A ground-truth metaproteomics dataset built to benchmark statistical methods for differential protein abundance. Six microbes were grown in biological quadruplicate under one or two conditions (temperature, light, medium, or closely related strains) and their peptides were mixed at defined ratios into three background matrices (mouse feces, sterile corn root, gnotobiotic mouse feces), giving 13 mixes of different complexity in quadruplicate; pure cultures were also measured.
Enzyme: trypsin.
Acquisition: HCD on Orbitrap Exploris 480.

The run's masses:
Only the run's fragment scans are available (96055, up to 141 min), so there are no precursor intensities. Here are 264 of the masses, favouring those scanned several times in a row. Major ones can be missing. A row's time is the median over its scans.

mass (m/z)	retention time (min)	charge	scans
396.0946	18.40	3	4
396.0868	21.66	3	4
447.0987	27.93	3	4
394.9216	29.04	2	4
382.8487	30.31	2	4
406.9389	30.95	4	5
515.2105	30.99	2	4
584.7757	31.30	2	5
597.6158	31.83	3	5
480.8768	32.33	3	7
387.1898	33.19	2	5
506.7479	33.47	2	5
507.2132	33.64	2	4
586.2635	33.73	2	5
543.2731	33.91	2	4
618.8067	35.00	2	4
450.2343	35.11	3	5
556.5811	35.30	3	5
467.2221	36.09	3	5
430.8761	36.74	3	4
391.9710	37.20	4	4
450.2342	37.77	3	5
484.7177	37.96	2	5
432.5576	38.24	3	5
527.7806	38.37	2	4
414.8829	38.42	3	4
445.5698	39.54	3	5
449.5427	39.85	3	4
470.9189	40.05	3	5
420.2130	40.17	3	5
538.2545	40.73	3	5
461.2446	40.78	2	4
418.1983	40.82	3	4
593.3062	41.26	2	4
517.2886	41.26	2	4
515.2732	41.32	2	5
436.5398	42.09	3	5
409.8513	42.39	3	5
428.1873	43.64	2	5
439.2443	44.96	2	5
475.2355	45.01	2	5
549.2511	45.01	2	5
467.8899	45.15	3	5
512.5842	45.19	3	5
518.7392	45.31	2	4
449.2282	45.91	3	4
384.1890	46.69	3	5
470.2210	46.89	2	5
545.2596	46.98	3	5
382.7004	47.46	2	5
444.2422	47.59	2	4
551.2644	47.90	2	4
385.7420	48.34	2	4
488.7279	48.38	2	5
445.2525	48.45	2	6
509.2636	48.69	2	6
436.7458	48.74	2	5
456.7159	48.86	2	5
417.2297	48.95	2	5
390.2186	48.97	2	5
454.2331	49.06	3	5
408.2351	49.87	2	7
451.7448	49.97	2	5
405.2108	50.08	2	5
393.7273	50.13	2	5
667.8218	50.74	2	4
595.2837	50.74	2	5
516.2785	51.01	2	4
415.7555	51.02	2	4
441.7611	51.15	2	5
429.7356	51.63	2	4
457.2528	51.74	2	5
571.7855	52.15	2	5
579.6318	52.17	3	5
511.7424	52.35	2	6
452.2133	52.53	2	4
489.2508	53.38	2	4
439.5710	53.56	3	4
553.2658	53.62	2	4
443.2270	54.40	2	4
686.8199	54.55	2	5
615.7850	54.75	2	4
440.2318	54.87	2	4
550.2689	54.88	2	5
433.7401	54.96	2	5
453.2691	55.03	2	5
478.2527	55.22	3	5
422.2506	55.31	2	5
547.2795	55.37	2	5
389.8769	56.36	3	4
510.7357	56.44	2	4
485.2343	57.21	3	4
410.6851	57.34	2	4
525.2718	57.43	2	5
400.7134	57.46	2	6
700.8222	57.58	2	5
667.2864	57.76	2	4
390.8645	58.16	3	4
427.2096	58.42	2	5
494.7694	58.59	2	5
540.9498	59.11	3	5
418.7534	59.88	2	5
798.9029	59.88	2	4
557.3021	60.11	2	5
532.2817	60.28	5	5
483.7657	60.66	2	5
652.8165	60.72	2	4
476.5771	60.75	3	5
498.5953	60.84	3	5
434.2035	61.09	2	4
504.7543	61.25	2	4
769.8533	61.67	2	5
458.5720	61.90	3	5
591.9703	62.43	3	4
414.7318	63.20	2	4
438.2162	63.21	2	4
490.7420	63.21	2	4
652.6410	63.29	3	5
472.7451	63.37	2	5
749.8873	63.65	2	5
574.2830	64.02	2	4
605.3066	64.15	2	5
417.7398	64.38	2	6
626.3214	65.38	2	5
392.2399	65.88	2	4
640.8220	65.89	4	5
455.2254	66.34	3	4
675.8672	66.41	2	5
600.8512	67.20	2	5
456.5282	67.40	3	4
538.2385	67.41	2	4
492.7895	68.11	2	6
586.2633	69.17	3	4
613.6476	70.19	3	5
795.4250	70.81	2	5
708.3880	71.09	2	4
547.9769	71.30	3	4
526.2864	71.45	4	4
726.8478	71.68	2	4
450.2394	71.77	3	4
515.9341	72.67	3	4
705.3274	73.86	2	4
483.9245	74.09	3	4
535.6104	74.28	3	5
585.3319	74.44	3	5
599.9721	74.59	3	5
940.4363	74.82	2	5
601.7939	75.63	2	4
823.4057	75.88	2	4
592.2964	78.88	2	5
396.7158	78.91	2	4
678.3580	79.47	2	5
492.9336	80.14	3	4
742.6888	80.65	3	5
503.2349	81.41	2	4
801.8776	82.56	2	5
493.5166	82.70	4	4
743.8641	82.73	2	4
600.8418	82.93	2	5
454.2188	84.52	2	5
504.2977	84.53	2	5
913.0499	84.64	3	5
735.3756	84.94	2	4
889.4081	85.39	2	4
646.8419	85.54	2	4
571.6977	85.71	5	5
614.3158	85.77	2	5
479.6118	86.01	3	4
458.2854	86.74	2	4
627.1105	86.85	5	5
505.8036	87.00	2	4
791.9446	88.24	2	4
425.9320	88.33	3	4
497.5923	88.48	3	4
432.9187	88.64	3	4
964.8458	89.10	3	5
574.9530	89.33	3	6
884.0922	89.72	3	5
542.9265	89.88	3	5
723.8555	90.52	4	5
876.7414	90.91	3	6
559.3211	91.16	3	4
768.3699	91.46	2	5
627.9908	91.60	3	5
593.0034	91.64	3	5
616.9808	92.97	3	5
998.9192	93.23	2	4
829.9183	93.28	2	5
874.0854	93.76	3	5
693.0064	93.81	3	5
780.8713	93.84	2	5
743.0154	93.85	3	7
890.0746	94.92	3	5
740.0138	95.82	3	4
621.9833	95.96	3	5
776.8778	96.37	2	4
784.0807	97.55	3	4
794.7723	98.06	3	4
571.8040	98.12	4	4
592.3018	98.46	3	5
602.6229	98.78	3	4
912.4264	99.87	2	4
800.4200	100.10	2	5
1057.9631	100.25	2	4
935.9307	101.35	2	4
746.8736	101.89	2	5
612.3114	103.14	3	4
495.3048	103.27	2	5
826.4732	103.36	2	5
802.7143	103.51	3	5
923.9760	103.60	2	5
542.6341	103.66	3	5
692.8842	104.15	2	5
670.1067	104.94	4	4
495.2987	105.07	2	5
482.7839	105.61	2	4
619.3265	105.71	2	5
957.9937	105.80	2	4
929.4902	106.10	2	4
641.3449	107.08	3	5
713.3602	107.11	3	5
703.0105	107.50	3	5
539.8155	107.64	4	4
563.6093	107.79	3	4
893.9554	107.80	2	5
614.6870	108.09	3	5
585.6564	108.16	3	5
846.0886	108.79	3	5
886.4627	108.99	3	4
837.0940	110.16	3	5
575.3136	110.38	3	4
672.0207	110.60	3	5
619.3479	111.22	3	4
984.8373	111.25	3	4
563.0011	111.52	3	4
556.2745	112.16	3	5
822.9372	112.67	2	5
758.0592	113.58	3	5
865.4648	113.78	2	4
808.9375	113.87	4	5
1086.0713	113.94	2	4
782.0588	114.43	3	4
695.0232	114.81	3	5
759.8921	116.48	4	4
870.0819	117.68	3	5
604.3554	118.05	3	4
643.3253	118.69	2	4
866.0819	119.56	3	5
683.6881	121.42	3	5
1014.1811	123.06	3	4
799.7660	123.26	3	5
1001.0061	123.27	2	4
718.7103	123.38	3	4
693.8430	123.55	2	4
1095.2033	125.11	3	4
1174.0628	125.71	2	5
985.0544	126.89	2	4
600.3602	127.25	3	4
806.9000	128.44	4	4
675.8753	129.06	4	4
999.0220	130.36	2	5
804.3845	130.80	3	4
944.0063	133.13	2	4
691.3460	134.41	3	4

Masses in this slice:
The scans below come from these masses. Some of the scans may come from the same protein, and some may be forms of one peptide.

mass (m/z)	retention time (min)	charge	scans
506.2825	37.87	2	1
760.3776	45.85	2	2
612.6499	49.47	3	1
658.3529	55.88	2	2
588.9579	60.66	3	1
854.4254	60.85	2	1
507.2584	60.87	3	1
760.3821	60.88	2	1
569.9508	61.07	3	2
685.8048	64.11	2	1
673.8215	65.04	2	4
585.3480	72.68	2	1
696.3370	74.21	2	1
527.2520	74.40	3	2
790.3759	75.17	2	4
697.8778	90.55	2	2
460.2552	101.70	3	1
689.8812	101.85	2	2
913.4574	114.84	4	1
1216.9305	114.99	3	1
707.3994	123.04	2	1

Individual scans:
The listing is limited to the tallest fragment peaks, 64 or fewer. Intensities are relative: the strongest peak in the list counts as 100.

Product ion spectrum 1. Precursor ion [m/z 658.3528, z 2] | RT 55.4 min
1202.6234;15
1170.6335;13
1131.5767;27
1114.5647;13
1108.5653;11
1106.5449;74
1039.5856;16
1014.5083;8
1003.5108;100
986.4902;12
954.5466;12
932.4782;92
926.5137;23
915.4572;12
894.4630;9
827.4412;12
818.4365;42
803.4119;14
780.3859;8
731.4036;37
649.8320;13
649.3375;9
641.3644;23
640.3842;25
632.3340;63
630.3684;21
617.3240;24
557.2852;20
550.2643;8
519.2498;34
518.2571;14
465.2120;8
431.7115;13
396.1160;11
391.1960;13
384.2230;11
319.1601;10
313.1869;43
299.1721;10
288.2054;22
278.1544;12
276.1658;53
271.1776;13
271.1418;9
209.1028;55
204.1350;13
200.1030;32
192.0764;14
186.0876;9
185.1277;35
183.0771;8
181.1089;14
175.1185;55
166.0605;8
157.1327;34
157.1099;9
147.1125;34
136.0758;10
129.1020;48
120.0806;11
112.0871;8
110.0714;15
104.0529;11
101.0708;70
Possible identities:
#1 IAQANSVLQDTR, firm, 99%
From: Probable MCP type chemoreceptor, Ortholog of S. meliloti McpZ (mcpZ, Q1MLA2, Rhizobium johnstonii)
Labelled peaks:
| m/z | ion |
|---|---|
| 101.0708 | immonium Q |
| 112.0871 | immonium R-17 |
| 157.1099 | y1-18 |
| 157.1327 | a2 |
| 175.1185 | y1 |
| 185.1277 | b2 |
| 186.0876 | int(AN) |
| 200.1030 | int(AQ) |
| 271.1418 | int(AQA) |
| 276.1658 | y2 |
| 313.1869 | b3 |
| 384.2230 | b4 |
| 391.1960 | y3 |
| 519.2498 | y4 |
| 557.2852 | y10-18^2 |
| 632.3340 | y5 |
| 649.3375 | precursor-18^2 |
| 649.8320 | precursor-17^2 |
| 731.4036 | y6 |
| 818.4365 | y7 |
| 915.4572 | y8-17 |
| 932.4782 | y8 |
| 986.4902 | y9-17 |
| 1003.5108 | y9 |
| 1131.5767 | y10 |
| 1202.6234 | y11 |

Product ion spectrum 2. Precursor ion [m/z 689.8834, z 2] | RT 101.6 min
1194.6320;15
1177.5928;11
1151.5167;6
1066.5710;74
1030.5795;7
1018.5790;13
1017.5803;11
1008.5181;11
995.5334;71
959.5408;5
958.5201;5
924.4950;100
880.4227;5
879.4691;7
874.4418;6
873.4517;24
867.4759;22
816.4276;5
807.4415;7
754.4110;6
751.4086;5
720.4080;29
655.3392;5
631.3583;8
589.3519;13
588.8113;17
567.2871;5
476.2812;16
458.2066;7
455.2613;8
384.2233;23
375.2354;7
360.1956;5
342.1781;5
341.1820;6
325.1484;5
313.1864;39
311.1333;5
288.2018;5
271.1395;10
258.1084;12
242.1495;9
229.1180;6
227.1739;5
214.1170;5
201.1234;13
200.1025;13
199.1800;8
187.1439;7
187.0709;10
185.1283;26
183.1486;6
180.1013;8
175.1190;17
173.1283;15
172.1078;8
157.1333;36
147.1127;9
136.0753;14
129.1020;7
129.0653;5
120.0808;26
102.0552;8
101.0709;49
Possible identities:
#1 ALQAAGFMITSIR, good, 90%
From: Small ribosomal subunit protein uS11 (rpsK, Q1MIB8, Rhizobium johnstonii)
Labelled peaks:
| m/z | ion |
|---|---|
| 101.0709 | immonium Q |
| 120.0808 | immonium F |
| 129.0653 | int(AG) |
| 157.1333 | a2 |
| 172.1078 | int(QA-28) |
| 173.1283 | int(SI-28) |
| 175.1190 | y1 |
| 185.1283 | b2 |
| 200.1025 | int(QA) |
| 201.1234 | int(SI) |
| 242.1495 | int(LQ) |
| 271.1395 | int(QAA) |
| 288.2018 | y2 |
| 313.1864 | b3 |
| 375.2354 | y3 |
| 384.2233 | b4 |
| 455.2613 | b5 |
| 476.2812 | y4 |
| 588.8113 | y11-18^2 |
| 720.4080 | y6 |
| 867.4759 | y7 |
| 924.4950 | y8 |
| 995.5334 | y9 |
| 1066.5710 | y10 |
| 1177.5928 | y11-17 |
| 1194.6320 | y11 |
Apparently also in the isolation window: GEALEQAIAYWK, charge 2, m/z 689.85; its peaks: y1 147.1127, b2 187.0709, b3 258.1084, y6 751.4086, y7 879.4691, y8 1008.5181

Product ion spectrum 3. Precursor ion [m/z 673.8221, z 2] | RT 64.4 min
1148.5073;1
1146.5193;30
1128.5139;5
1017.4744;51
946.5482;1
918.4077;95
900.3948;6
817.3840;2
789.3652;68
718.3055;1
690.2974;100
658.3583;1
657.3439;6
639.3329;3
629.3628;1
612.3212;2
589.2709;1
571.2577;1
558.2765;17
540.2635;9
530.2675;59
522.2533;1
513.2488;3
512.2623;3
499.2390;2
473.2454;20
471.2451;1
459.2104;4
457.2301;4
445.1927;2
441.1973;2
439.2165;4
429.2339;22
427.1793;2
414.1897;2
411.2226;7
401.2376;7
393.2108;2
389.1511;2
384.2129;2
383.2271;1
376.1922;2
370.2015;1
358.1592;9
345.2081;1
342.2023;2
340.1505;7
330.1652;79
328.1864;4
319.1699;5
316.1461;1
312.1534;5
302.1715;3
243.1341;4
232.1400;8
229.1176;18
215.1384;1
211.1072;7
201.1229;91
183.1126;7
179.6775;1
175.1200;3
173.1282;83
Possible identities:
#1 SLEVEVC(+57.02)GPGSGR, firm, 99%
From: Small ribosomal subunit protein uS11 (rpsK, Q1MIB8, Rhizobium johnstonii)
Labelled peaks:
| m/z | ion |
|---|---|
| 173.1282 | a2 |
| 175.1200 | y1 |
| 183.1126 | b2-18 |
| 201.1229 | b2 |
| 211.1072 | int(EV-18) |
| 215.1384 | int(LE-28) |
| 229.1176 | int(EV) |
| 232.1400 | y2 |
| 243.1341 | int(LE) |
| 302.1715 | a3 |
| 312.1534 | b3-18 |
| 319.1699 | y3 |
| 328.1864 | int(VEV) |
| 330.1652 | b3 |
| 340.1505 | int(EVE-18) |
| 342.2023 | int(LEV) |
| 358.1592 | int(EVE) |
| 376.1922 | y4 |
| 389.1511 | int(EVC(+57.02)) |
| 401.2376 | a4 |
| 411.2226 | b4-18 |
| 429.2339 | b4 |
| 457.2301 | int(EVEV) |
| 471.2451 | int(LEVE) |
| 473.2454 | y5 |
| 530.2675 | y6 |
| 540.2635 | b5-18 |
| 558.2765 | b5 |
| 639.3329 | b6-18 |
| 657.3439 | b6 |
| 690.2974 | y7 |
| 789.3652 | y8 |
| 900.3948 | y9-18 |
| 918.4077 | y9 |
| 1017.4744 | y10 |
| 1128.5139 | y11-18 |
| 1146.5193 | y11 |

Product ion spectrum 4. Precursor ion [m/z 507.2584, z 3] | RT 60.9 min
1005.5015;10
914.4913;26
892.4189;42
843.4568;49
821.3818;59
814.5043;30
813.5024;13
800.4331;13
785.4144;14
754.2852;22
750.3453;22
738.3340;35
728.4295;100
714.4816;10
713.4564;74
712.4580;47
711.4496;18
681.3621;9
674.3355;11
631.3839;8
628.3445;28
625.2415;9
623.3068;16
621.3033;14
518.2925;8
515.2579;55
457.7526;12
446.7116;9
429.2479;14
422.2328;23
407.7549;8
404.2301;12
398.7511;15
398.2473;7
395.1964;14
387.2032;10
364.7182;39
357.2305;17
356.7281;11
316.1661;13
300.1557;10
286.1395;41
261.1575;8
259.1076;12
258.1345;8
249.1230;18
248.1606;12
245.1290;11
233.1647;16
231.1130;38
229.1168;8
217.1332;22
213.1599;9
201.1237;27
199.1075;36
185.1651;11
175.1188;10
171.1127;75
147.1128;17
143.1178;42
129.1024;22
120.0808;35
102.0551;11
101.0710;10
Possible identities:
#1 PFAAQIAAEDC(+57.02)AKK, firm, 99%
From: Small ribosomal subunit protein uS11 (rpsK, Q1MIB8, Rhizobium johnstonii)
Labelled peaks:
| m/z | ion |
|---|---|
| 101.0710 | immonium Q |
| 102.0551 | immonium E |
| 120.0808 | immonium F |
| 129.1024 | y1-18 |
| 147.1128 | y1 |
| 217.1332 | a2 |
| 245.1290 | b2 |
| 316.1661 | b3 |
| 387.2032 | b4 |
| 446.7116 | y8^2 |
| 515.2579 | b5 |
| 621.3033 | y5 |
| 628.3445 | b6 |
| 750.3453 | y6 |
| 821.3818 | y7 |
| 892.4189 | y8 |
| 1005.5015 | y9 |

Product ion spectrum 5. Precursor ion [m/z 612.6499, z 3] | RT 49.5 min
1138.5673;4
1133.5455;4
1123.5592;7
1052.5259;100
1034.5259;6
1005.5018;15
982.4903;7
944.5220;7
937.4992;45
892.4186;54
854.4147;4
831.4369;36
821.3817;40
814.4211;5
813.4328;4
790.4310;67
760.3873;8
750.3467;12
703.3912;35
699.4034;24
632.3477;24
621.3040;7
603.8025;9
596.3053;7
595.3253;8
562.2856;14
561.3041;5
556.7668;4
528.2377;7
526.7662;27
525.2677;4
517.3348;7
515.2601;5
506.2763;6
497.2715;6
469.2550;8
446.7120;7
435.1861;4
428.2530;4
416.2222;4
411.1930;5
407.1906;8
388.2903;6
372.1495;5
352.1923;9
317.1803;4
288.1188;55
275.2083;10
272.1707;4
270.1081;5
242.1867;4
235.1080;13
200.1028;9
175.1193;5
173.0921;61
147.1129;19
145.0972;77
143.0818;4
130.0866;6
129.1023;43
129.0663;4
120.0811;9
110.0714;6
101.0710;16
Relative to scan 4, the neutral mass is about 316.17 Da heavier. Shared peaks include that scan's y1, y5, y6, y7, y8, y8^2 and y9. Moved by the same mass: that scan's b2 to 561.3041 (b5 here), b3 to 632.3477 (b6 here), b5 to 831.4369 (b8 here), b6 to 944.5220 (b9 here).
Possible identities:
#1 KSTPFAAQIAAEDC(+57.02)AKK, firm, 99%
From: Small ribosomal subunit protein uS11 (rpsK, Q1MIB8, Rhizobium johnstonii)
Labelled peaks:
| m/z | ion |
|---|---|
| 101.0710 | immonium Q |
| 120.0811 | immonium F |
| 129.1023 | y1-18 |
| 130.0866 | y1-17 |
| 147.1129 | y1 |
| 275.2083 | y2 |
| 317.1803 | b3 |
| 352.1923 | b7^2 |
| 411.1930 | y7^2 |
| 416.2222 | b8^2 |
| 446.7120 | y8^2 |
| 506.2763 | y4 |
| 515.2601 | int(PFAAQ) |
| 561.3041 | b5 |
| 621.3040 | y5 |
| 632.3477 | b6 |
| 750.3467 | y6 |
| 760.3873 | y14^2 |
| 813.4328 | b8-18 |
| 821.3817 | y7 |
| 831.4369 | b8 |
| 854.4147 | y16^2 |
| 892.4186 | y8 |
| 944.5220 | b9 |
| 1005.5018 | y9 |
Apparently also in the isolation window: TADFSADELKK, charge 2, m/z 612.81; its peaks: b2 173.0921, b3 288.1188, y3 388.2903, b4 435.1861, y4 517.3348, y7 790.4310, y8 937.4992, y9 1052.5259, y10 1123.5592

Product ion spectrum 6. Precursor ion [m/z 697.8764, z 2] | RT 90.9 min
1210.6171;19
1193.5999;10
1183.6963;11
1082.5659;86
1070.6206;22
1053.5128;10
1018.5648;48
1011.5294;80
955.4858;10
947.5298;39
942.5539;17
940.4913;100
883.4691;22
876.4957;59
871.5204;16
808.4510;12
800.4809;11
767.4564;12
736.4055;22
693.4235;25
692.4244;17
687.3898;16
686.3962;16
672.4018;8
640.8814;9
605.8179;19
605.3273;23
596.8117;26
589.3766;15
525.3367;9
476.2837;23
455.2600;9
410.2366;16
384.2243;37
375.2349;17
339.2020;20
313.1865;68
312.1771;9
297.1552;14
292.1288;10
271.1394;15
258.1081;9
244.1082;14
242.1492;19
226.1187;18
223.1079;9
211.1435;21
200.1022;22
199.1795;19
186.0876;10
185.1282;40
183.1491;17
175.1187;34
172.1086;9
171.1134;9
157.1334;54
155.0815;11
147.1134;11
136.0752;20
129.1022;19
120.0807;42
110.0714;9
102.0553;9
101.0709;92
Relative to scan 2, this peptide measures about 15.99 Da heavier. The peaks in common include scan 2's b2, b3, b4, b5, y1, y3 and y4. Shifted by that mass: that scan's y6 to 736.4055, y7 to 883.4691, y8 to 940.4913, y9 to 1011.5294, y10 to 1082.5659.
Possible identities:
#1 ALQAAGFM(+15.99)ITSIR, firm, 99%
From: Small ribosomal subunit protein uS11 (rpsK, Q1MIB8, Rhizobium johnstonii)
Labelled peaks:
| m/z | ion |
|---|---|
| 101.0709 | immonium Q |
| 120.0807 | immonium F |
| 157.1334 | a2 |
| 172.1086 | int(QA-28) |
| 175.1187 | y1 |
| 185.1282 | b2 |
| 200.1022 | int(QA) |
| 242.1492 | int(LQ) |
| 271.1394 | int(QAA) |
| 313.1865 | b3 |
| 375.2349 | y3 |
| 384.2243 | b4 |
| 455.2600 | b5 |
| 476.2837 | y4 |
| 596.8117 | y11-18^2 |
| 605.8179 | y11^2 |
| 672.4018 | y6-64 |
| 736.4055 | y6 |
| 876.4957 | y8-64 |
| 883.4691 | y7 |
| 940.4913 | y8 |
| 947.5298 | y9-64 |
| 1011.5294 | y9 |
| 1018.5648 | y10-64 |
| 1082.5659 | y10 |
| 1193.5999 | y11-17 |
| 1210.6171 | y11 |

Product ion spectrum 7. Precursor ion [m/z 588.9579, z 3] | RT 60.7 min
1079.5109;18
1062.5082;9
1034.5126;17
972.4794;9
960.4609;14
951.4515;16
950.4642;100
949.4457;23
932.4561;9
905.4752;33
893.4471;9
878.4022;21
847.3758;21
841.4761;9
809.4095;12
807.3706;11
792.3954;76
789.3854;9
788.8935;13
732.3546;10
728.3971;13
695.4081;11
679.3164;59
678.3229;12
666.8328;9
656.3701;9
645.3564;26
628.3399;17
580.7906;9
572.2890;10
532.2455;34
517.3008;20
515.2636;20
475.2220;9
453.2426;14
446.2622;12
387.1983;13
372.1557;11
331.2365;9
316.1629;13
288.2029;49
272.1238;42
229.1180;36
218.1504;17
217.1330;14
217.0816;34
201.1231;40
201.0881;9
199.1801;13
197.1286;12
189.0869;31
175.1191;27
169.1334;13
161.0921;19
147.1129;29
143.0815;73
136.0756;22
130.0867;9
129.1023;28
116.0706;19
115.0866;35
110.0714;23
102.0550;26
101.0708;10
Possible identities:
#1 STPFAAQIAAEDC(+57.02)AK(+57.02)K, speculative, 35%
From: Small ribosomal subunit protein uS11 (rpsK, Q1MIB8, Rhizobium johnstonii), if the peptide is right
Labelled peaks:
| m/z | ion |
|---|---|
| 101.0708 | immonium Q |
| 102.0550 | immonium E |
| 129.1023 | y1-18 |
| 130.0867 | y1-17 |
| 147.1129 | y1 |
| 161.0921 | a2 |
| 189.0869 | b2 |
| 475.2220 | y8^2 |
| 666.8328 | y12^2 |
| 678.3229 | y5 |
| 788.8935 | y14^2 |
| 807.3706 | y6 |
| 878.4022 | y7 |
| 949.4457 | y8 |

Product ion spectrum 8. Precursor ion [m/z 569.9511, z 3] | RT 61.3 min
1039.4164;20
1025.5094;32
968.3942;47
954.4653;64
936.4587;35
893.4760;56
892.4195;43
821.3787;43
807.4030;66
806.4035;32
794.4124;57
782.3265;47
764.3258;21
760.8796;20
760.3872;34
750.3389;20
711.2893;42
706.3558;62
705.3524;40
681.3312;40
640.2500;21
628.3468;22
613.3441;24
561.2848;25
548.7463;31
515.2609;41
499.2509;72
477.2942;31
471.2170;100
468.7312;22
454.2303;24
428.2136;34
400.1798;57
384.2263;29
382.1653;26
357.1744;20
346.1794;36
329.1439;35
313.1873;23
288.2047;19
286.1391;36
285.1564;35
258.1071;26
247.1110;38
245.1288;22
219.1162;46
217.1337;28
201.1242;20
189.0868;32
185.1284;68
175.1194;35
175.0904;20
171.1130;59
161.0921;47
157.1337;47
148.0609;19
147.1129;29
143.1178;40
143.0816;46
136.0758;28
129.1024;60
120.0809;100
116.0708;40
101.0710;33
Compared with scan 5, the neutral mass is about 128.10 Da lighter. Shared peaks include scan 5's y1, y6, y7, y8 and y14^2. Moved by the same mass: scan 5's b3 to 189.0868 (b2 here).
Possible identities:
#1 STPFAAQIAAEDC(+57.02)AKK, good, 90%
From: Small ribosomal subunit protein uS11 (rpsK, Q1MIB8, Rhizobium johnstonii)
Labelled peaks:
| m/z | ion |
|---|---|
| 101.0710 | immonium Q |
| 120.0809 | immonium F |
| 129.1024 | y1-18 |
| 147.1129 | y1 |
| 161.0921 | a2 |
| 189.0868 | b2 |
| 245.1288 | y4-17^2 |
| 286.1391 | b3 |
| 750.3389 | y6 |
| 760.3872 | y14^2 |
| 821.3787 | y7 |
| 892.4195 | y8 |

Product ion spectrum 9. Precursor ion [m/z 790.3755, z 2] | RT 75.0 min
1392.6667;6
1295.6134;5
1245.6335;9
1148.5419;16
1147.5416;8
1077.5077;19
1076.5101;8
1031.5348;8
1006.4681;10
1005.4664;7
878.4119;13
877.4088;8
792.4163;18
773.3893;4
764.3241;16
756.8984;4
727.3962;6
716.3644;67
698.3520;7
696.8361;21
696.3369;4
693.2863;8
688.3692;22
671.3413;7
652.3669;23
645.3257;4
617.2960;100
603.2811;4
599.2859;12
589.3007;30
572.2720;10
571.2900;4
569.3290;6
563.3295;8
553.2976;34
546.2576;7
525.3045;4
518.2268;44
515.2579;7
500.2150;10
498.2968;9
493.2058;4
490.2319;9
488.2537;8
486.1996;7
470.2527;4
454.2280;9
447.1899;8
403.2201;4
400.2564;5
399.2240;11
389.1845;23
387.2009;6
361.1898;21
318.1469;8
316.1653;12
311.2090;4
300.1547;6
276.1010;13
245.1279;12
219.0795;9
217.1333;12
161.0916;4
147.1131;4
Against scan 8, this peptide measures about 128.10 Da lighter. The peaks in common include scan 8's y1. Shifted by that mass, divided by the ion's charge: scan 8's y7 to 693.2863 (y6 here), y8 to 764.3241 (y7 here), y14^2 to 696.3369 (y13^2 here).
Possible identities:
#1 STPFAAQIAAEDC(+57.02)AK, good, 90%
From: Small ribosomal subunit protein uS11 (rpsK, Q1MIB8, Rhizobium johnstonii)
Labelled peaks:
| m/z | ion |
|---|---|
| 147.1131 | y1 |
| 161.0916 | a2 |
| 493.2058 | y4 |
| 693.2863 | y6 |
| 696.3369 | y13^2 |
| 764.3241 | y7 |
| 877.4088 | y8 |
| 1005.4664 | y9 |
| 1076.5101 | y10 |
| 1147.5416 | y11 |

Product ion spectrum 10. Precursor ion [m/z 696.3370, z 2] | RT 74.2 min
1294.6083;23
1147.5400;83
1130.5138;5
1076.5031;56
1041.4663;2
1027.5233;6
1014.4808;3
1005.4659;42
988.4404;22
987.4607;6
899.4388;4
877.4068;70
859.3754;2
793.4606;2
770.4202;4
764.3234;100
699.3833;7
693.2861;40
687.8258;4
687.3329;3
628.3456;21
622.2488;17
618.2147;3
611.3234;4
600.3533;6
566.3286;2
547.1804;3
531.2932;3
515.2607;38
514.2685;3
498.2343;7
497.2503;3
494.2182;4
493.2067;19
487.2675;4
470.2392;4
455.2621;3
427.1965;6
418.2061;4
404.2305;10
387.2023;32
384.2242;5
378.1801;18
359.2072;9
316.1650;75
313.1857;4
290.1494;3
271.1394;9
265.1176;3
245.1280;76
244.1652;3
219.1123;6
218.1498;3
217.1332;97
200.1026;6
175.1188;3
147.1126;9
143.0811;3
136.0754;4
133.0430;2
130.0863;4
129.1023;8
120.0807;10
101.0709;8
Compared with scan 4, this peptide measures about 128.09 Da lighter. The peaks in common include that scan's b2, b3, b4, b5, b6 and y1. Shifted by that mass: that scan's y5 to 493.2067 (y4 here), y6 to 622.2488 (y5 here), y7 to 693.2861 (y6 here), y8 to 764.3234 (y7 here), y9 to 877.4068 (y8 here).
Possible identities:
#1 PFAAQIAAEDC(+57.02)AK, firm, 99%
From: Small ribosomal subunit protein uS11 (rpsK, Q1MIB8, Rhizobium johnstonii)
Labelled peaks:
| m/z | ion |
|---|---|
| 101.0709 | immonium Q |
| 120.0807 | immonium F |
| 129.1023 | y1-18 |
| 130.0863 | y1-17 |
| 133.0430 | immonium C(cam) |
| 143.0811 | int(AA) |
| 147.1126 | y1 |
| 200.1026 | int(AQ) |
| 217.1332 | a2 |
| 218.1498 | y2 |
| 219.1123 | int(FA) |
| 245.1280 | b2 |
| 271.1394 | int(AAQ) |
| 290.1494 | int(FAA) |
| 313.1857 | int(AQI) |
| 316.1650 | b3 |
| 359.2072 | a4 |
| 378.1801 | y3 |
| 384.2242 | int(AAQI) |
| 387.2023 | b4 |
| 418.2061 | int(FAAQ) |
| 487.2675 | a5 |
| 493.2067 | y4 |
| 497.2503 | b5-18 |
| 498.2343 | b5-17 |
| 515.2607 | b5 |
| 600.3533 | a6 |
| 611.3234 | b6-17 |
| 622.2488 | y5 |
| 628.3456 | b6 |
| 687.3329 | precursor-18^2 |
| 687.8258 | precursor-17^2 |
| 693.2861 | y6 |
| 699.3833 | b7 |
| 764.3234 | y7 |
| 770.4202 | b8 |
| 877.4068 | y8 |
| 987.4607 | y9-18 |
| 988.4404 | y9-17 |
| 1005.4659 | y9 |
| 1014.4808 | b10 |
| 1076.5031 | y10 |
| 1130.5138 | y11-17 |
| 1147.5400 | y11 |
| 1294.6083 | y12 |

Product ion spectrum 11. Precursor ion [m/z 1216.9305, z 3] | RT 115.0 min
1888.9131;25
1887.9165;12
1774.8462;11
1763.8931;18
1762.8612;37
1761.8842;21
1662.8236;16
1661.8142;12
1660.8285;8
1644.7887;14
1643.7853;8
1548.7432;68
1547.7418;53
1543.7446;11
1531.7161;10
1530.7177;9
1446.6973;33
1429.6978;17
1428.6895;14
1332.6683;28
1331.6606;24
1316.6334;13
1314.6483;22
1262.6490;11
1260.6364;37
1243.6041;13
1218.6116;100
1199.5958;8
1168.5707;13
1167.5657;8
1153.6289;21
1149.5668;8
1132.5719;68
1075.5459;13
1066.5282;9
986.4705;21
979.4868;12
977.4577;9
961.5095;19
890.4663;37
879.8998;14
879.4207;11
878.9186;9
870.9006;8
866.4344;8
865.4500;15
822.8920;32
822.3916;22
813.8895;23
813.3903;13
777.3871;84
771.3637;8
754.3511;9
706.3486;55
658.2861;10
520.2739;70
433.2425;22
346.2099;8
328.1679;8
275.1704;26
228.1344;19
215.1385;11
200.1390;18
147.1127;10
Possible identities:
#1 NISSGVAHVNSTFNNTMITITDAQGNAIAWSSAGAK, firm, 99%
From: Small ribosomal subunit protein uS11 (rpsK, Q1MIB8, Rhizobium johnstonii)
Labelled peaks:
| m/z | ion |
|---|---|
| 147.1127 | y1 |
| 200.1390 | a2 |
| 215.1385 | int(IT) |
| 228.1344 | b2 |
| 275.1704 | y3 |
| 346.2099 | y4 |
| 433.2425 | y5 |
| 520.2739 | y6 |
| 706.3486 | y7 |
| 777.3871 | y8 |
| 813.3903 | b16-18^2 |
| 813.8895 | b16-17^2 |
| 822.3916 | b16^2 |
| 822.8920 | b16^2 13C |
| 865.4500 | b9 |
| 878.9186 | b17-18^2 |
| 879.4207 | b17-18^2 13C |
| 890.4663 | y9 |
| 961.5095 | y10 |
| 979.4868 | b10 |
| 986.4705 | b19-17^2 |
| 1066.5282 | b11 |
| 1075.5459 | y11 |
| 1132.5719 | y12 |
| 1149.5668 | b12-18 |
| 1167.5657 | b12 |
| 1243.6041 | y13-17 |
| 1260.6364 | y13 |
| 1314.6483 | b13 |
| 1331.6606 | y14 |
| 1332.6683 | y14 13C |
| 1428.6895 | b14 |
| 1429.6978 | b14 13C |
| 1446.6973 | y15 |
| 1530.7177 | y16-17 |
| 1531.7161 | y16-17 13C |
| 1547.7418 | y16 |
| 1548.7432 | y16 13C |
| 1643.7853 | b16 |
| 1644.7887 | b16 13C |
| 1660.8285 | y17 |
| 1761.8842 | y18 |
| 1774.8462 | b17 |
| 1887.9165 | b18 |
| 1888.9131 | b18 13C |

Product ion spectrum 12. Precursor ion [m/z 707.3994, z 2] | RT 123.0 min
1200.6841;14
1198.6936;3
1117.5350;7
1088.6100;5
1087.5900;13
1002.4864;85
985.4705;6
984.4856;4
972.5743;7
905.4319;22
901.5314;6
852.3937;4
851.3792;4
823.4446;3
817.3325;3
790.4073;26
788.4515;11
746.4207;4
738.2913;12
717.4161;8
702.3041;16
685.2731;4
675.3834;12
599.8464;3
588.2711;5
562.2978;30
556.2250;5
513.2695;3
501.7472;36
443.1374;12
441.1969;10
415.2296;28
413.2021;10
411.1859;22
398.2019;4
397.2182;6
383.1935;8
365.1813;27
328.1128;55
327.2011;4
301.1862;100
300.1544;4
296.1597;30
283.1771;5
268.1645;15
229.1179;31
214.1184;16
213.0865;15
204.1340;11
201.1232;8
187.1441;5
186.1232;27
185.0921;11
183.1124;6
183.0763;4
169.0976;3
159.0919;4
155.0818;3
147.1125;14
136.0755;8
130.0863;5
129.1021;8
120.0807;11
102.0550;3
Possible identities:
#1 NVIDALAATIDGIK, good, 90%
From: Probable MCP type chemoreceptor, Ortholog of S. meliloti McpZ (mcpZ, Q1MLA2, Rhizobium johnstonii)
Labelled peaks:
| m/z | ion |
|---|---|
| 129.1021 | y1-18 |
| 130.0863 | y1-17 |
| 147.1125 | y1 |
| 186.1232 | a2 |
| 214.1184 | b2 |
| 327.2011 | b3 |
| 513.2695 | b5 |
| 717.4161 | y7 |
| 788.4515 | y8 |
| 901.5314 | y9 |
| 972.5743 | y10 |
| 1087.5900 | y11 |
| 1200.6841 | y12 |

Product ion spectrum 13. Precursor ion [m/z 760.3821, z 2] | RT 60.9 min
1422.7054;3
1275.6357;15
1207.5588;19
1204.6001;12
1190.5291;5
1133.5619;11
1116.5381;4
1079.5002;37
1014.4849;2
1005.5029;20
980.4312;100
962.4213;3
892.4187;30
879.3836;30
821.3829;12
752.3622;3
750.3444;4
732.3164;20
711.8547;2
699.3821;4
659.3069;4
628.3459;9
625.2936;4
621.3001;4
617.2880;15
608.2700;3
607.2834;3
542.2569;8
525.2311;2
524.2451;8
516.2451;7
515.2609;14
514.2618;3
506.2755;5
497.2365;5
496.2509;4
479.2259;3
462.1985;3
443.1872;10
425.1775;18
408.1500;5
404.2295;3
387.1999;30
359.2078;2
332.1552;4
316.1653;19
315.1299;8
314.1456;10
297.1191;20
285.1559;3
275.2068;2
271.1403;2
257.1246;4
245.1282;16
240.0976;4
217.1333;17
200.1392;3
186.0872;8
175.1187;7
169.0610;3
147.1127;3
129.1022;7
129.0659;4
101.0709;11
The same neutral mass as scan 4, in a different charge state and at about the same time. Recurring here: that scan's b5, b6, y1, y5, y6, y7, y8 and y9.
Possible identities:
#1 PFAAQIAAEDC(+57.02)AKK, firm, 99%
From: Small ribosomal subunit protein uS11 (rpsK, Q1MIB8, Rhizobium johnstonii)
Labelled peaks:
| m/z | ion |
|---|---|
| 101.0709 | immonium Q |
| 129.1022 | y1-18 |
| 147.1127 | y1 |
| 217.1333 | a2 |
| 245.1282 | b2 |
| 271.1403 | int(AAQ) |
| 275.2068 | y2 |
| 316.1653 | b3 |
| 359.2078 | a4 |
| 387.1999 | b4 |
| 506.2755 | y4 |
| 515.2609 | b5 |
| 621.3001 | y5 |
| 628.3459 | b6 |
| 699.3821 | b7 |
| 711.8547 | y13^2 |
| 750.3444 | y6 |
| 821.3829 | y7 |
| 892.4187 | y8 |
| 1005.5029 | y9 |
| 1014.4849 | b10 |
| 1116.5381 | y10-17 |
| 1133.5619 | y10 |
| 1204.6001 | y11 |
| 1275.6357 | y12 |
| 1422.7054 | y13 |

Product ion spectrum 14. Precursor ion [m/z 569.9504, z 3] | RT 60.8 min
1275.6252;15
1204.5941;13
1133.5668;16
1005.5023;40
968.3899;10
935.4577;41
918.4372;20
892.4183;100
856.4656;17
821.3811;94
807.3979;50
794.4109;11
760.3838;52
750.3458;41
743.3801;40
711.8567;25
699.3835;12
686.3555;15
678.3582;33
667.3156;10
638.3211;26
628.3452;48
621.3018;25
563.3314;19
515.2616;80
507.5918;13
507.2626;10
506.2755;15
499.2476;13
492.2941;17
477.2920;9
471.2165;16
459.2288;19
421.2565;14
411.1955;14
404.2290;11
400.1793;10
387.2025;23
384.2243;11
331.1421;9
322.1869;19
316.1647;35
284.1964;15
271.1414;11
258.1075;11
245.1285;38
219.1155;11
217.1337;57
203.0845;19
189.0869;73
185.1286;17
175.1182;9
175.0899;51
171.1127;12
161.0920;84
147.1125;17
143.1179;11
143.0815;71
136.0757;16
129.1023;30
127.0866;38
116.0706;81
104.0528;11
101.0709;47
The same precursor as scan 8. Recurring here: that scan's b2, y1, y6, y7, y8 and y14^2.
Possible identities:
#1 STPFAAQIAAEDC(+57.02)AKK, firm, 99%
From: Small ribosomal subunit protein uS11 (rpsK, Q1MIB8, Rhizobium johnstonii)
Labelled peaks:
| m/z | ion |
|---|---|
| 101.0709 | immonium Q |
| 129.1023 | y1-18 |
| 147.1125 | y1 |
| 161.0920 | a2 |
| 189.0869 | b2 |
| 245.1285 | y4-17^2 |
| 271.1414 | int(AAQ) |
| 316.1647 | int(PFA) |
| 384.2243 | int(AAQI) |
| 387.2025 | int(PFAA) |
| 411.1955 | y7^2 |
| 506.2755 | y4 |
| 515.2616 | int(PFAAQ) |
| 621.3018 | y5 |
| 628.3452 | int(PFAAQI) |
| 638.3211 | y12^2 |
| 711.8567 | y13^2 |
| 750.3458 | y6 |
| 760.3838 | y14^2 |
| 821.3811 | y7 |
| 892.4183 | y8 |
| 1005.5023 | y9 |
| 1133.5668 | y10 |
| 1204.5941 | y11 |
| 1275.6252 | y12 |
Apparently also in the isolation window: AMQEDAAVFR, charge 2, m/z 569.27; its peaks: y1 175.1182, b2 203.0845, y2 322.1869, b3 331.1421, y3 421.2565, y4 492.2941, y5 563.3314, y6 678.3582, y7 807.3979, y8 935.4577

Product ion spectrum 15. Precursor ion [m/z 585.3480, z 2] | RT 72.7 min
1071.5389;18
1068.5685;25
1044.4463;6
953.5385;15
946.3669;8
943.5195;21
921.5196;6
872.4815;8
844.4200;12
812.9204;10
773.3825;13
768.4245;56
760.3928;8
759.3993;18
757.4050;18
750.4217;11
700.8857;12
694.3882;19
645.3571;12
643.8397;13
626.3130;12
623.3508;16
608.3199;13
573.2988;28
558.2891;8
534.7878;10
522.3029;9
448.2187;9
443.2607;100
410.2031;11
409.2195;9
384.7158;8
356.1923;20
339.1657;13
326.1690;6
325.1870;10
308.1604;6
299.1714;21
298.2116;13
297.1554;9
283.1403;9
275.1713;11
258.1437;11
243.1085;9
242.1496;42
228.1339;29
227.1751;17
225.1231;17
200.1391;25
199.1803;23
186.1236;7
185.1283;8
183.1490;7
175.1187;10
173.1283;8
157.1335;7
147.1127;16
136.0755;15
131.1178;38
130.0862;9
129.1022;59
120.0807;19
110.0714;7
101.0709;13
Possible identities:
#1 LIAISVPSNQK, firm, 99%
From: Probable MCP type chemoreceptor, Ortholog of S. meliloti McpZ (mcpZ, Q1MLA2, Rhizobium johnstonii)
Labelled peaks:
| m/z | ion |
|---|---|
| 101.0709 | immonium Q |
| 129.1022 | y1-18 |
| 130.0862 | y1-17 |
| 147.1127 | y1 |
| 199.1803 | a2 |
| 227.1751 | b2 |
| 258.1437 | y2-17 |
| 275.1713 | y2 |
| 298.2116 | b3 |
| 573.2988 | y5 |
| 759.3993 | y7 |
| 872.4815 | y8 |
| 943.5195 | y9 |
Apparently also in the isolation window: IQNLAFDGKPIDPAQK, charge 3, m/z 585.65; its peaks: b2 242.1496, b3 356.1923, y4 443.2607, y5 558.2891, y7 768.4245, y9 953.5385, y10 1068.5685

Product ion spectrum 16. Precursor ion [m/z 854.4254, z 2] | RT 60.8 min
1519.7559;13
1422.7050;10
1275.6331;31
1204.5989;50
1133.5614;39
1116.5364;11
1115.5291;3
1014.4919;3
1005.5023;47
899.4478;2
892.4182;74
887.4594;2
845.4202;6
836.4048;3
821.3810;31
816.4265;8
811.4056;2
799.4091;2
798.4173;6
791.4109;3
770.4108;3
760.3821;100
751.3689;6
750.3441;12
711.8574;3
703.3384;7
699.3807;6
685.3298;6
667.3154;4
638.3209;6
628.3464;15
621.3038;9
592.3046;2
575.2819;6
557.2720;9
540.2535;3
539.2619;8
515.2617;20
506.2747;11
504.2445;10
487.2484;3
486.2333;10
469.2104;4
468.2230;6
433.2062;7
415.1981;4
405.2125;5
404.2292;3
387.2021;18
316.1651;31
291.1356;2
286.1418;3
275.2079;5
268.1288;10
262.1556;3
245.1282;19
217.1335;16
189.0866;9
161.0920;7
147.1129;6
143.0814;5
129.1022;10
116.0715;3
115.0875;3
The same neutral mass as scan 8, at another charge and at about the same time. The peaks in common include scan 8's b2, b3, y1, y6, y7, y8 and y14^2.
Possible identities:
#1 STPFAAQIAAEDC(+57.02)AKK, firm, 99%
From: Small ribosomal subunit protein uS11 (rpsK, Q1MIB8, Rhizobium johnstonii)
Labelled peaks:
| m/z | ion |
|---|---|
| 115.0875 | int(AA-28) |
| 129.1022 | y1-18 |
| 143.0814 | int(AA) |
| 147.1129 | y1 |
| 161.0920 | a2 |
| 189.0866 | b2 |
| 217.1335 | int(PF-28) |
| 245.1282 | int(PF) |
| 268.1288 | b3-18 |
| 275.2079 | y2 |
| 286.1418 | b3 |
| 316.1651 | int(PFA) |
| 387.2021 | int(PFAA) |
| 405.2125 | a4 |
| 415.1981 | b4-18 |
| 433.2062 | b4 |
| 486.2333 | b5-18 |
| 504.2445 | b5 |
| 506.2747 | y4 |
| 515.2617 | int(PFAAQ) |
| 557.2720 | b6-18 |
| 575.2819 | b6 |
| 621.3038 | y5 |
| 628.3464 | int(PFAAQI) |
| 638.3209 | y12^2 |
| 685.3298 | b7-18 |
| 703.3384 | b7 |
| 711.8574 | y13^2 |
| 750.3441 | y6 |
| 751.3689 | y14-18^2 |
| 760.3821 | y14^2 |
| 798.4173 | b8-18 |
| 816.4265 | b8 |
| 821.3810 | y7 |
| 845.4202 | precursor-18^2 |
| 887.4594 | b9 |
| 892.4182 | y8 |
| 1005.5023 | y9 |
| 1116.5364 | y10-17 |
| 1133.5614 | y10 |
| 1204.5989 | y11 |
| 1275.6331 | y12 |
| 1422.7050 | y13 |
| 1519.7559 | y14 |

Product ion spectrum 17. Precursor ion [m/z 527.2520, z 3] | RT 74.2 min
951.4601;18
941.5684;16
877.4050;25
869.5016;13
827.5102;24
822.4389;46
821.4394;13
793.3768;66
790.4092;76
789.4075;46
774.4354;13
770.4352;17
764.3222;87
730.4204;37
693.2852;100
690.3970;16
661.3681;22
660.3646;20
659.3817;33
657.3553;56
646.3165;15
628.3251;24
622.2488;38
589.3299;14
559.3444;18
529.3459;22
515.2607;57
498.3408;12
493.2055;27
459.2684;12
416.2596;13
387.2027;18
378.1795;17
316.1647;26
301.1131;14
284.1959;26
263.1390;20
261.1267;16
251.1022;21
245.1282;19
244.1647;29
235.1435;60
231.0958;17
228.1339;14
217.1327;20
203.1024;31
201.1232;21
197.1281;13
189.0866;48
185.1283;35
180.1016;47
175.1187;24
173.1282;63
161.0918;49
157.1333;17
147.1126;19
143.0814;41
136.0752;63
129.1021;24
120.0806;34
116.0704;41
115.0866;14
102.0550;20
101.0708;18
Same neutral mass as scan 9, at another charge. Shared peaks include scan 9's y1, y4, y6, y7 and y8.
Possible identities:
#1 STPFAAQIAAEDC(+57.02)AK, firm, 99%
From: Small ribosomal subunit protein uS11 (rpsK, Q1MIB8, Rhizobium johnstonii)
Labelled peaks:
| m/z | ion |
|---|---|
| 101.0708 | immonium Q |
| 102.0550 | immonium E |
| 120.0806 | immonium F |
| 129.1021 | y1-18 |
| 147.1126 | y1 |
| 161.0918 | a2 |
| 189.0866 | b2 |
| 201.1232 | y2-17 |
| 316.1647 | int(PFA) |
| 378.1795 | y3 |
| 387.2027 | int(PFAA) |
| 493.2055 | y4 |
| 515.2607 | int(PFAAQ) |
| 622.2488 | y5 |
| 693.2852 | y6 |
| 764.3222 | y7 |
| 877.4050 | y8 |

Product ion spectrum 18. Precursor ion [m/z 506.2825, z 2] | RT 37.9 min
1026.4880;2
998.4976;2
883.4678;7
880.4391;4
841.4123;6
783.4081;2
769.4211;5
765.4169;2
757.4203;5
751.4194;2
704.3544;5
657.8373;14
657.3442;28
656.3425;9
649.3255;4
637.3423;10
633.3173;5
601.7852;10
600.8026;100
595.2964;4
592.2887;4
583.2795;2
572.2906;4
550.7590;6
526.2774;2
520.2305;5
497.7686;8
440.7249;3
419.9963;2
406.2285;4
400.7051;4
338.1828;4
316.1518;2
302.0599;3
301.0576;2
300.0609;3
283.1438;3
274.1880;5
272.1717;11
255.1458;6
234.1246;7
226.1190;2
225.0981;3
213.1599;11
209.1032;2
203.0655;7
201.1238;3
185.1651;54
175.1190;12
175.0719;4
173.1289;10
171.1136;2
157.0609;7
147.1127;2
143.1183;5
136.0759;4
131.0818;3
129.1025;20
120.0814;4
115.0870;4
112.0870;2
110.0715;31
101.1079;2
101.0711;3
Possible identities:
#1 KNISSGVAHV, fair, 80%
From: Small ribosomal subunit protein uS11 (rpsK, Q1MIB8, Rhizobium johnstonii), if the peptide is right
Labelled peaks:
| m/z | ion |
|---|---|
| 101.1079 | a1 |
| 110.0715 | immonium H |
| 226.1190 | b2-17 |
| 255.1458 | y2 |
| 497.7686 | precursor-17^2 |
| 656.3425 | y7 |
| 751.4194 | y8-18 |
| 757.4203 | b8 |
| 769.4211 | y8 |
| 883.4678 | y9 |

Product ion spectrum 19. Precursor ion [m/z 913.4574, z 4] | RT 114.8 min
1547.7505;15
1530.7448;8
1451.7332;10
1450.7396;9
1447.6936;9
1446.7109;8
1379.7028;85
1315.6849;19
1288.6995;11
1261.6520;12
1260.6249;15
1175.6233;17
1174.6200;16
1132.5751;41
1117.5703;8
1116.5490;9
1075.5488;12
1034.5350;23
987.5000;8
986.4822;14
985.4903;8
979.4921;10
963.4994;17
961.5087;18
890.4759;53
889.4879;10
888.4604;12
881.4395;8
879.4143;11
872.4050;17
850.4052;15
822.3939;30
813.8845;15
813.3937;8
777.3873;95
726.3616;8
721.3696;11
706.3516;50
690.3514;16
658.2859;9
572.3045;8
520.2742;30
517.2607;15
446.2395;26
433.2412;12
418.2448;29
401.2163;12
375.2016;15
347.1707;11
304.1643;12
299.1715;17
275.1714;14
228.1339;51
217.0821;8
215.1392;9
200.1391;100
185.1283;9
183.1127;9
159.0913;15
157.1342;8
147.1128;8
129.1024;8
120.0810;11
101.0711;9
Possible identities:
#1 NISSGVAHVNSTFNNTMITITDAQGNAIAWSSAGAK with an M+2 precursor, good, 90%
From: Small ribosomal subunit protein uS11 (rpsK, Q1MIB8, Rhizobium johnstonii)
Labelled peaks:
| m/z | ion |
|---|---|
| 101.0711 | immonium Q |
| 120.0810 | immonium F |
| 129.1024 | y1-18 |
| 147.1128 | y1 |
| 157.1342 | int(AI-28) |
| 159.0913 | immonium W |
| 185.1283 | int(AI) |
| 200.1391 | a2 |
| 215.1392 | int(IT) |
| 217.0821 | int(TD) |
| 228.1339 | b2 |
| 275.1714 | y3 |
| 299.1715 | int(NAI) |
| 433.2412 | y5 |
| 520.2742 | y6 |
| 706.3516 | y7 |
| 777.3873 | y8 |
| 813.3937 | b16-18^2 |
| 813.8845 | b16-17^2 |
| 822.3939 | b16^2 |
| 881.4395 | y18^2 |
| 890.4759 | y9 |
| 961.5087 | y10 |
| 979.4921 | b10 |
| 1075.5488 | y11 |
| 1132.5751 | y12 |
| 1260.6249 | y13 |
| 1446.7109 | y15 |
| 1547.7505 | y16 |

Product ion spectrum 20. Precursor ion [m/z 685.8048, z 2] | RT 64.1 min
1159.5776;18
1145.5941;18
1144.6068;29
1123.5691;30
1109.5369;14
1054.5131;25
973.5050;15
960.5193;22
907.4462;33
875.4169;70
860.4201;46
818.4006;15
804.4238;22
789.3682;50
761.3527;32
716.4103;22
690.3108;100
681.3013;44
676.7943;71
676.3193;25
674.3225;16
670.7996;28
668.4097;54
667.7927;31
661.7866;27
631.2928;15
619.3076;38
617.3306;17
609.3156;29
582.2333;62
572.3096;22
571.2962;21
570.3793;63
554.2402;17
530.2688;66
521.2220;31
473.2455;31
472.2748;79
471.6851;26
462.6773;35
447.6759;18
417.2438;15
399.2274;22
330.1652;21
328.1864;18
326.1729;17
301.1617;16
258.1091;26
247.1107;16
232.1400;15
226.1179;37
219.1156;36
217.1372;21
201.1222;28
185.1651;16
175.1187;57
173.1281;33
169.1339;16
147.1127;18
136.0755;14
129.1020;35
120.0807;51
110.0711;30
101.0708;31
Against scan 3, this peptide measures about 23.97 Da heavier. The peaks in common include that scan's b2, b3, y1, y2, y5, y6 and y8. Moved by the same mass: that scan's b5 to 582.2333, b6 to 681.3013.
Possible identities:
#1 SLEVEVC(+57.02)GPGSGR and an aluminium ion in place of three protons (+23.958 Da), position not fixed by the fragments, good, 90%
From: Small ribosomal subunit protein uS11 (rpsK, Q1MIB8, Rhizobium johnstonii)
Labelled peaks:
| m/z | ion |
|---|---|
| 173.1281 | a2 |
| 175.1187 | y1 |
| 201.1222 | b2 |
| 232.1400 | y2 |
| 301.1617 | y3-18 |
| 330.1652 | b3 |
| 462.6773 | y9-18^2 |
| 471.6851 | y9^2 |
| 473.2455 | y5 |
| 521.2220 | y10^2 |
| 530.2688 | y6 |
| 554.2402 | a5 |
| 582.2333 | b5 |
| 676.7943 | precursor-18^2 |
| 681.3013 | b6 |
| 789.3682 | y8 |

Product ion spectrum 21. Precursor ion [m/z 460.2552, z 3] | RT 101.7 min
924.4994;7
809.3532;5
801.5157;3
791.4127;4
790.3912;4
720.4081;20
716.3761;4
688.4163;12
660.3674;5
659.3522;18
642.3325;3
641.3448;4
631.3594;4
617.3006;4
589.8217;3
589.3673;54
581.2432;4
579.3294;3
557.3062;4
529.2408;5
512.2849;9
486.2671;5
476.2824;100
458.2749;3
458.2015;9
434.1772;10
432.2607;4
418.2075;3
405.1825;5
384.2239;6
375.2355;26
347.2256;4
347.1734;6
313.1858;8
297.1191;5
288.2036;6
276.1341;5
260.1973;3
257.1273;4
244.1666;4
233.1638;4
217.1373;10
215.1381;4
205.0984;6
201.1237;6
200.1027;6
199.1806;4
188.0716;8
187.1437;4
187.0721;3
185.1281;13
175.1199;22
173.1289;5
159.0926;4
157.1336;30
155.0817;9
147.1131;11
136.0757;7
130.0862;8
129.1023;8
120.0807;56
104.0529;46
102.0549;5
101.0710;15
Same neutral mass as scan 2, at another charge and at about the same time. Shared peaks include that scan's b3, b4, y1, y2, y3, y4, y6 and y8.
Possible identities:
#1 ALQAAGFMITSIR, firm, 99%
From: Small ribosomal subunit protein uS11 (rpsK, Q1MIB8, Rhizobium johnstonii)
Labelled peaks:
| m/z | ion |
|---|---|
| 101.0710 | immonium Q |
| 104.0529 | immonium M |
| 120.0807 | immonium F |
| 157.1336 | a2 |
| 173.1289 | int(SI-28) |
| 175.1199 | y1 |
| 185.1281 | b2 |
| 187.1437 | int(IT-28) |
| 200.1027 | int(QA) |
| 201.1237 | int(SI) |
| 205.0984 | int(GF) |
| 215.1381 | int(IT) |
| 276.1341 | int(AGF) |
| 288.2036 | y2 |
| 313.1858 | b3 |
| 347.1734 | int(AAGF) |
| 375.2355 | y3 |
| 384.2239 | b4 |
| 458.2749 | y4-18 |
| 476.2824 | y4 |
| 512.2849 | b6 |
| 589.3673 | y5 |
| 631.3594 | a7 |
| 641.3448 | b7-18 |
| 642.3325 | b7-17 |
| 659.3522 | b7 |
| 720.4081 | y6 |
| 790.3912 | b8 |
| 924.4994 | y8 |

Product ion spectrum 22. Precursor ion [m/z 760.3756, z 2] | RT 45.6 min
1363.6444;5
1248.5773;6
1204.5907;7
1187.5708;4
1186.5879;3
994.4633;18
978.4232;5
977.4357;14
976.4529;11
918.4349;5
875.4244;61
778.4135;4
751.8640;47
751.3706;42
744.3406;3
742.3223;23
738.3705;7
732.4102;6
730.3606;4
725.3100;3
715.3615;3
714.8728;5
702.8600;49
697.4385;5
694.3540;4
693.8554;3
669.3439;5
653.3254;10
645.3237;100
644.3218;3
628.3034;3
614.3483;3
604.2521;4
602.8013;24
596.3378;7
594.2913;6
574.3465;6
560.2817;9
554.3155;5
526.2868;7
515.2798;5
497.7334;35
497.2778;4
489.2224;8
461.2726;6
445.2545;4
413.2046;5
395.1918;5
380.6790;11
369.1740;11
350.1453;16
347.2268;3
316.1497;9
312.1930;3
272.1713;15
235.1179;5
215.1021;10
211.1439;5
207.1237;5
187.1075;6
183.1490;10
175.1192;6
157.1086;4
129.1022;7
Possible identities:
#1 DVTPIPHN(+0.98)GC(+57.02)RPR, firm, 99%
From: Small ribosomal subunit protein uS11 (rpsK, Q1MIB8, Rhizobium johnstonii)
Labelled peaks:
| m/z | ion |
|---|---|
| 157.1086 | y1-18 |
| 175.1192 | y1 |
| 183.1490 | int(PI-28) |
| 187.1075 | a2 |
| 207.1237 | int(PH-28) |
| 211.1439 | int(PI) |
| 215.1021 | b2 |
| 235.1179 | int(PH) |
| 272.1713 | y2 |
| 312.1930 | int(TPI) |
| 316.1497 | b3 |
| 350.1453 | int(PHN(+0.98)) |
| 380.6790 | y6^2 |
| 395.1918 | b4-18 |
| 413.2046 | b4 |
| 445.2545 | int(PIPH) |
| 489.2224 | y8-17^2 |
| 497.7334 | y8^2 |
| 526.2868 | b5 |
| 560.2817 | int(PIPHN(+0.98)) |
| 594.2913 | y10-17^2 |
| 602.8013 | y10^2 |
| 628.3034 | y5-17 |
| 644.3218 | y11-18^2 |
| 645.3237 | y5 |
| 653.3254 | y11^2 |
| 693.8554 | y12-18^2 |
| 694.3540 | y12-17^2 |
| 702.8600 | y12^2 |
| 751.3706 | precursor-18^2 |
| 751.8640 | precursor-17^2 |
| 875.4244 | b8 |
| 977.4357 | y8-17 |
| 994.4633 | y8 |
| 1187.5708 | y10-17 |
| 1204.5907 | y10 |
| 1248.5773 | b11 |

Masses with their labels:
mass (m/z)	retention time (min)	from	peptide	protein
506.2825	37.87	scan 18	KNISSGVAHV (uncertain)	rpsK, if the peptide is right
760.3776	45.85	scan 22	DVTPIPHN(+0.98)GC(+57.02)RPR	rpsK
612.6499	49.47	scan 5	KSTPFAAQIAAEDC(+57.02)AKK	rpsK
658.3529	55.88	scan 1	IAQANSVLQDTR	mcpZ
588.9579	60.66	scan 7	STPFAAQIAAEDC(+57.02)AK(+57.02)K (only a guess)	rpsK, if the peptide is right
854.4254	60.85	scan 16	STPFAAQIAAEDC(+57.02)AKK	rpsK
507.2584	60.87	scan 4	PFAAQIAAEDC(+57.02)AKK	rpsK
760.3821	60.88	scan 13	PFAAQIAAEDC(+57.02)AKK	rpsK
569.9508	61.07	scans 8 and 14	STPFAAQIAAEDC(+57.02)AKK	rpsK
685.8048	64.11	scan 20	SLEVEVC(+57.02)GPGSGR, carrying an aluminium ion in place of three protons (+23.958 Da) at an undetermined site	rpsK
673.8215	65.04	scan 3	SLEVEVC(+57.02)GPGSGR	rpsK
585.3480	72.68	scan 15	LIAISVPSNQK	mcpZ
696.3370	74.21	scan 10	PFAAQIAAEDC(+57.02)AK	rpsK
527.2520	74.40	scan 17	STPFAAQIAAEDC(+57.02)AK	rpsK
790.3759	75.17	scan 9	STPFAAQIAAEDC(+57.02)AK	rpsK
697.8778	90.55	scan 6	ALQAAGFM(+15.99)ITSIR	rpsK
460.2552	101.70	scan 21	ALQAAGFMITSIR	rpsK
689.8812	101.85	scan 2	ALQAAGFMITSIR	rpsK
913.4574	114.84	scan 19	NISSGVAHVNSTFNNTMITITDAQGNAIAWSSAGAK with an M+2 precursor	rpsK
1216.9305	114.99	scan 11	NISSGVAHVNSTFNNTMITITDAQGNAIAWSSAGAK	rpsK
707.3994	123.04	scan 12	NVIDALAATIDGIK	mcpZ

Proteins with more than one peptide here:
- Scans 1, 12 and 15: 3 peptides of Probable MCP type chemoreceptor, Ortholog of S. meliloti McpZ (mcpZ, Q1MLA2, Rhizobium johnstonii). These scans cover residues 221-245 and 297-308 of its 843 residues.
- Scans 2, 3, 4, 5, 6, 8, 9, 10, 11, 13, 14, 16, 17, 19, 20, 21 and 22: 9 peptides of Small ribosomal subunit protein uS11 (rpsK, Q1MIB8, Rhizobium johnstonii). These scans cover residues 15-50, 57-73, 81-93 and 99-124 of its 129 residues. Scans 7 and 18 may belong here too.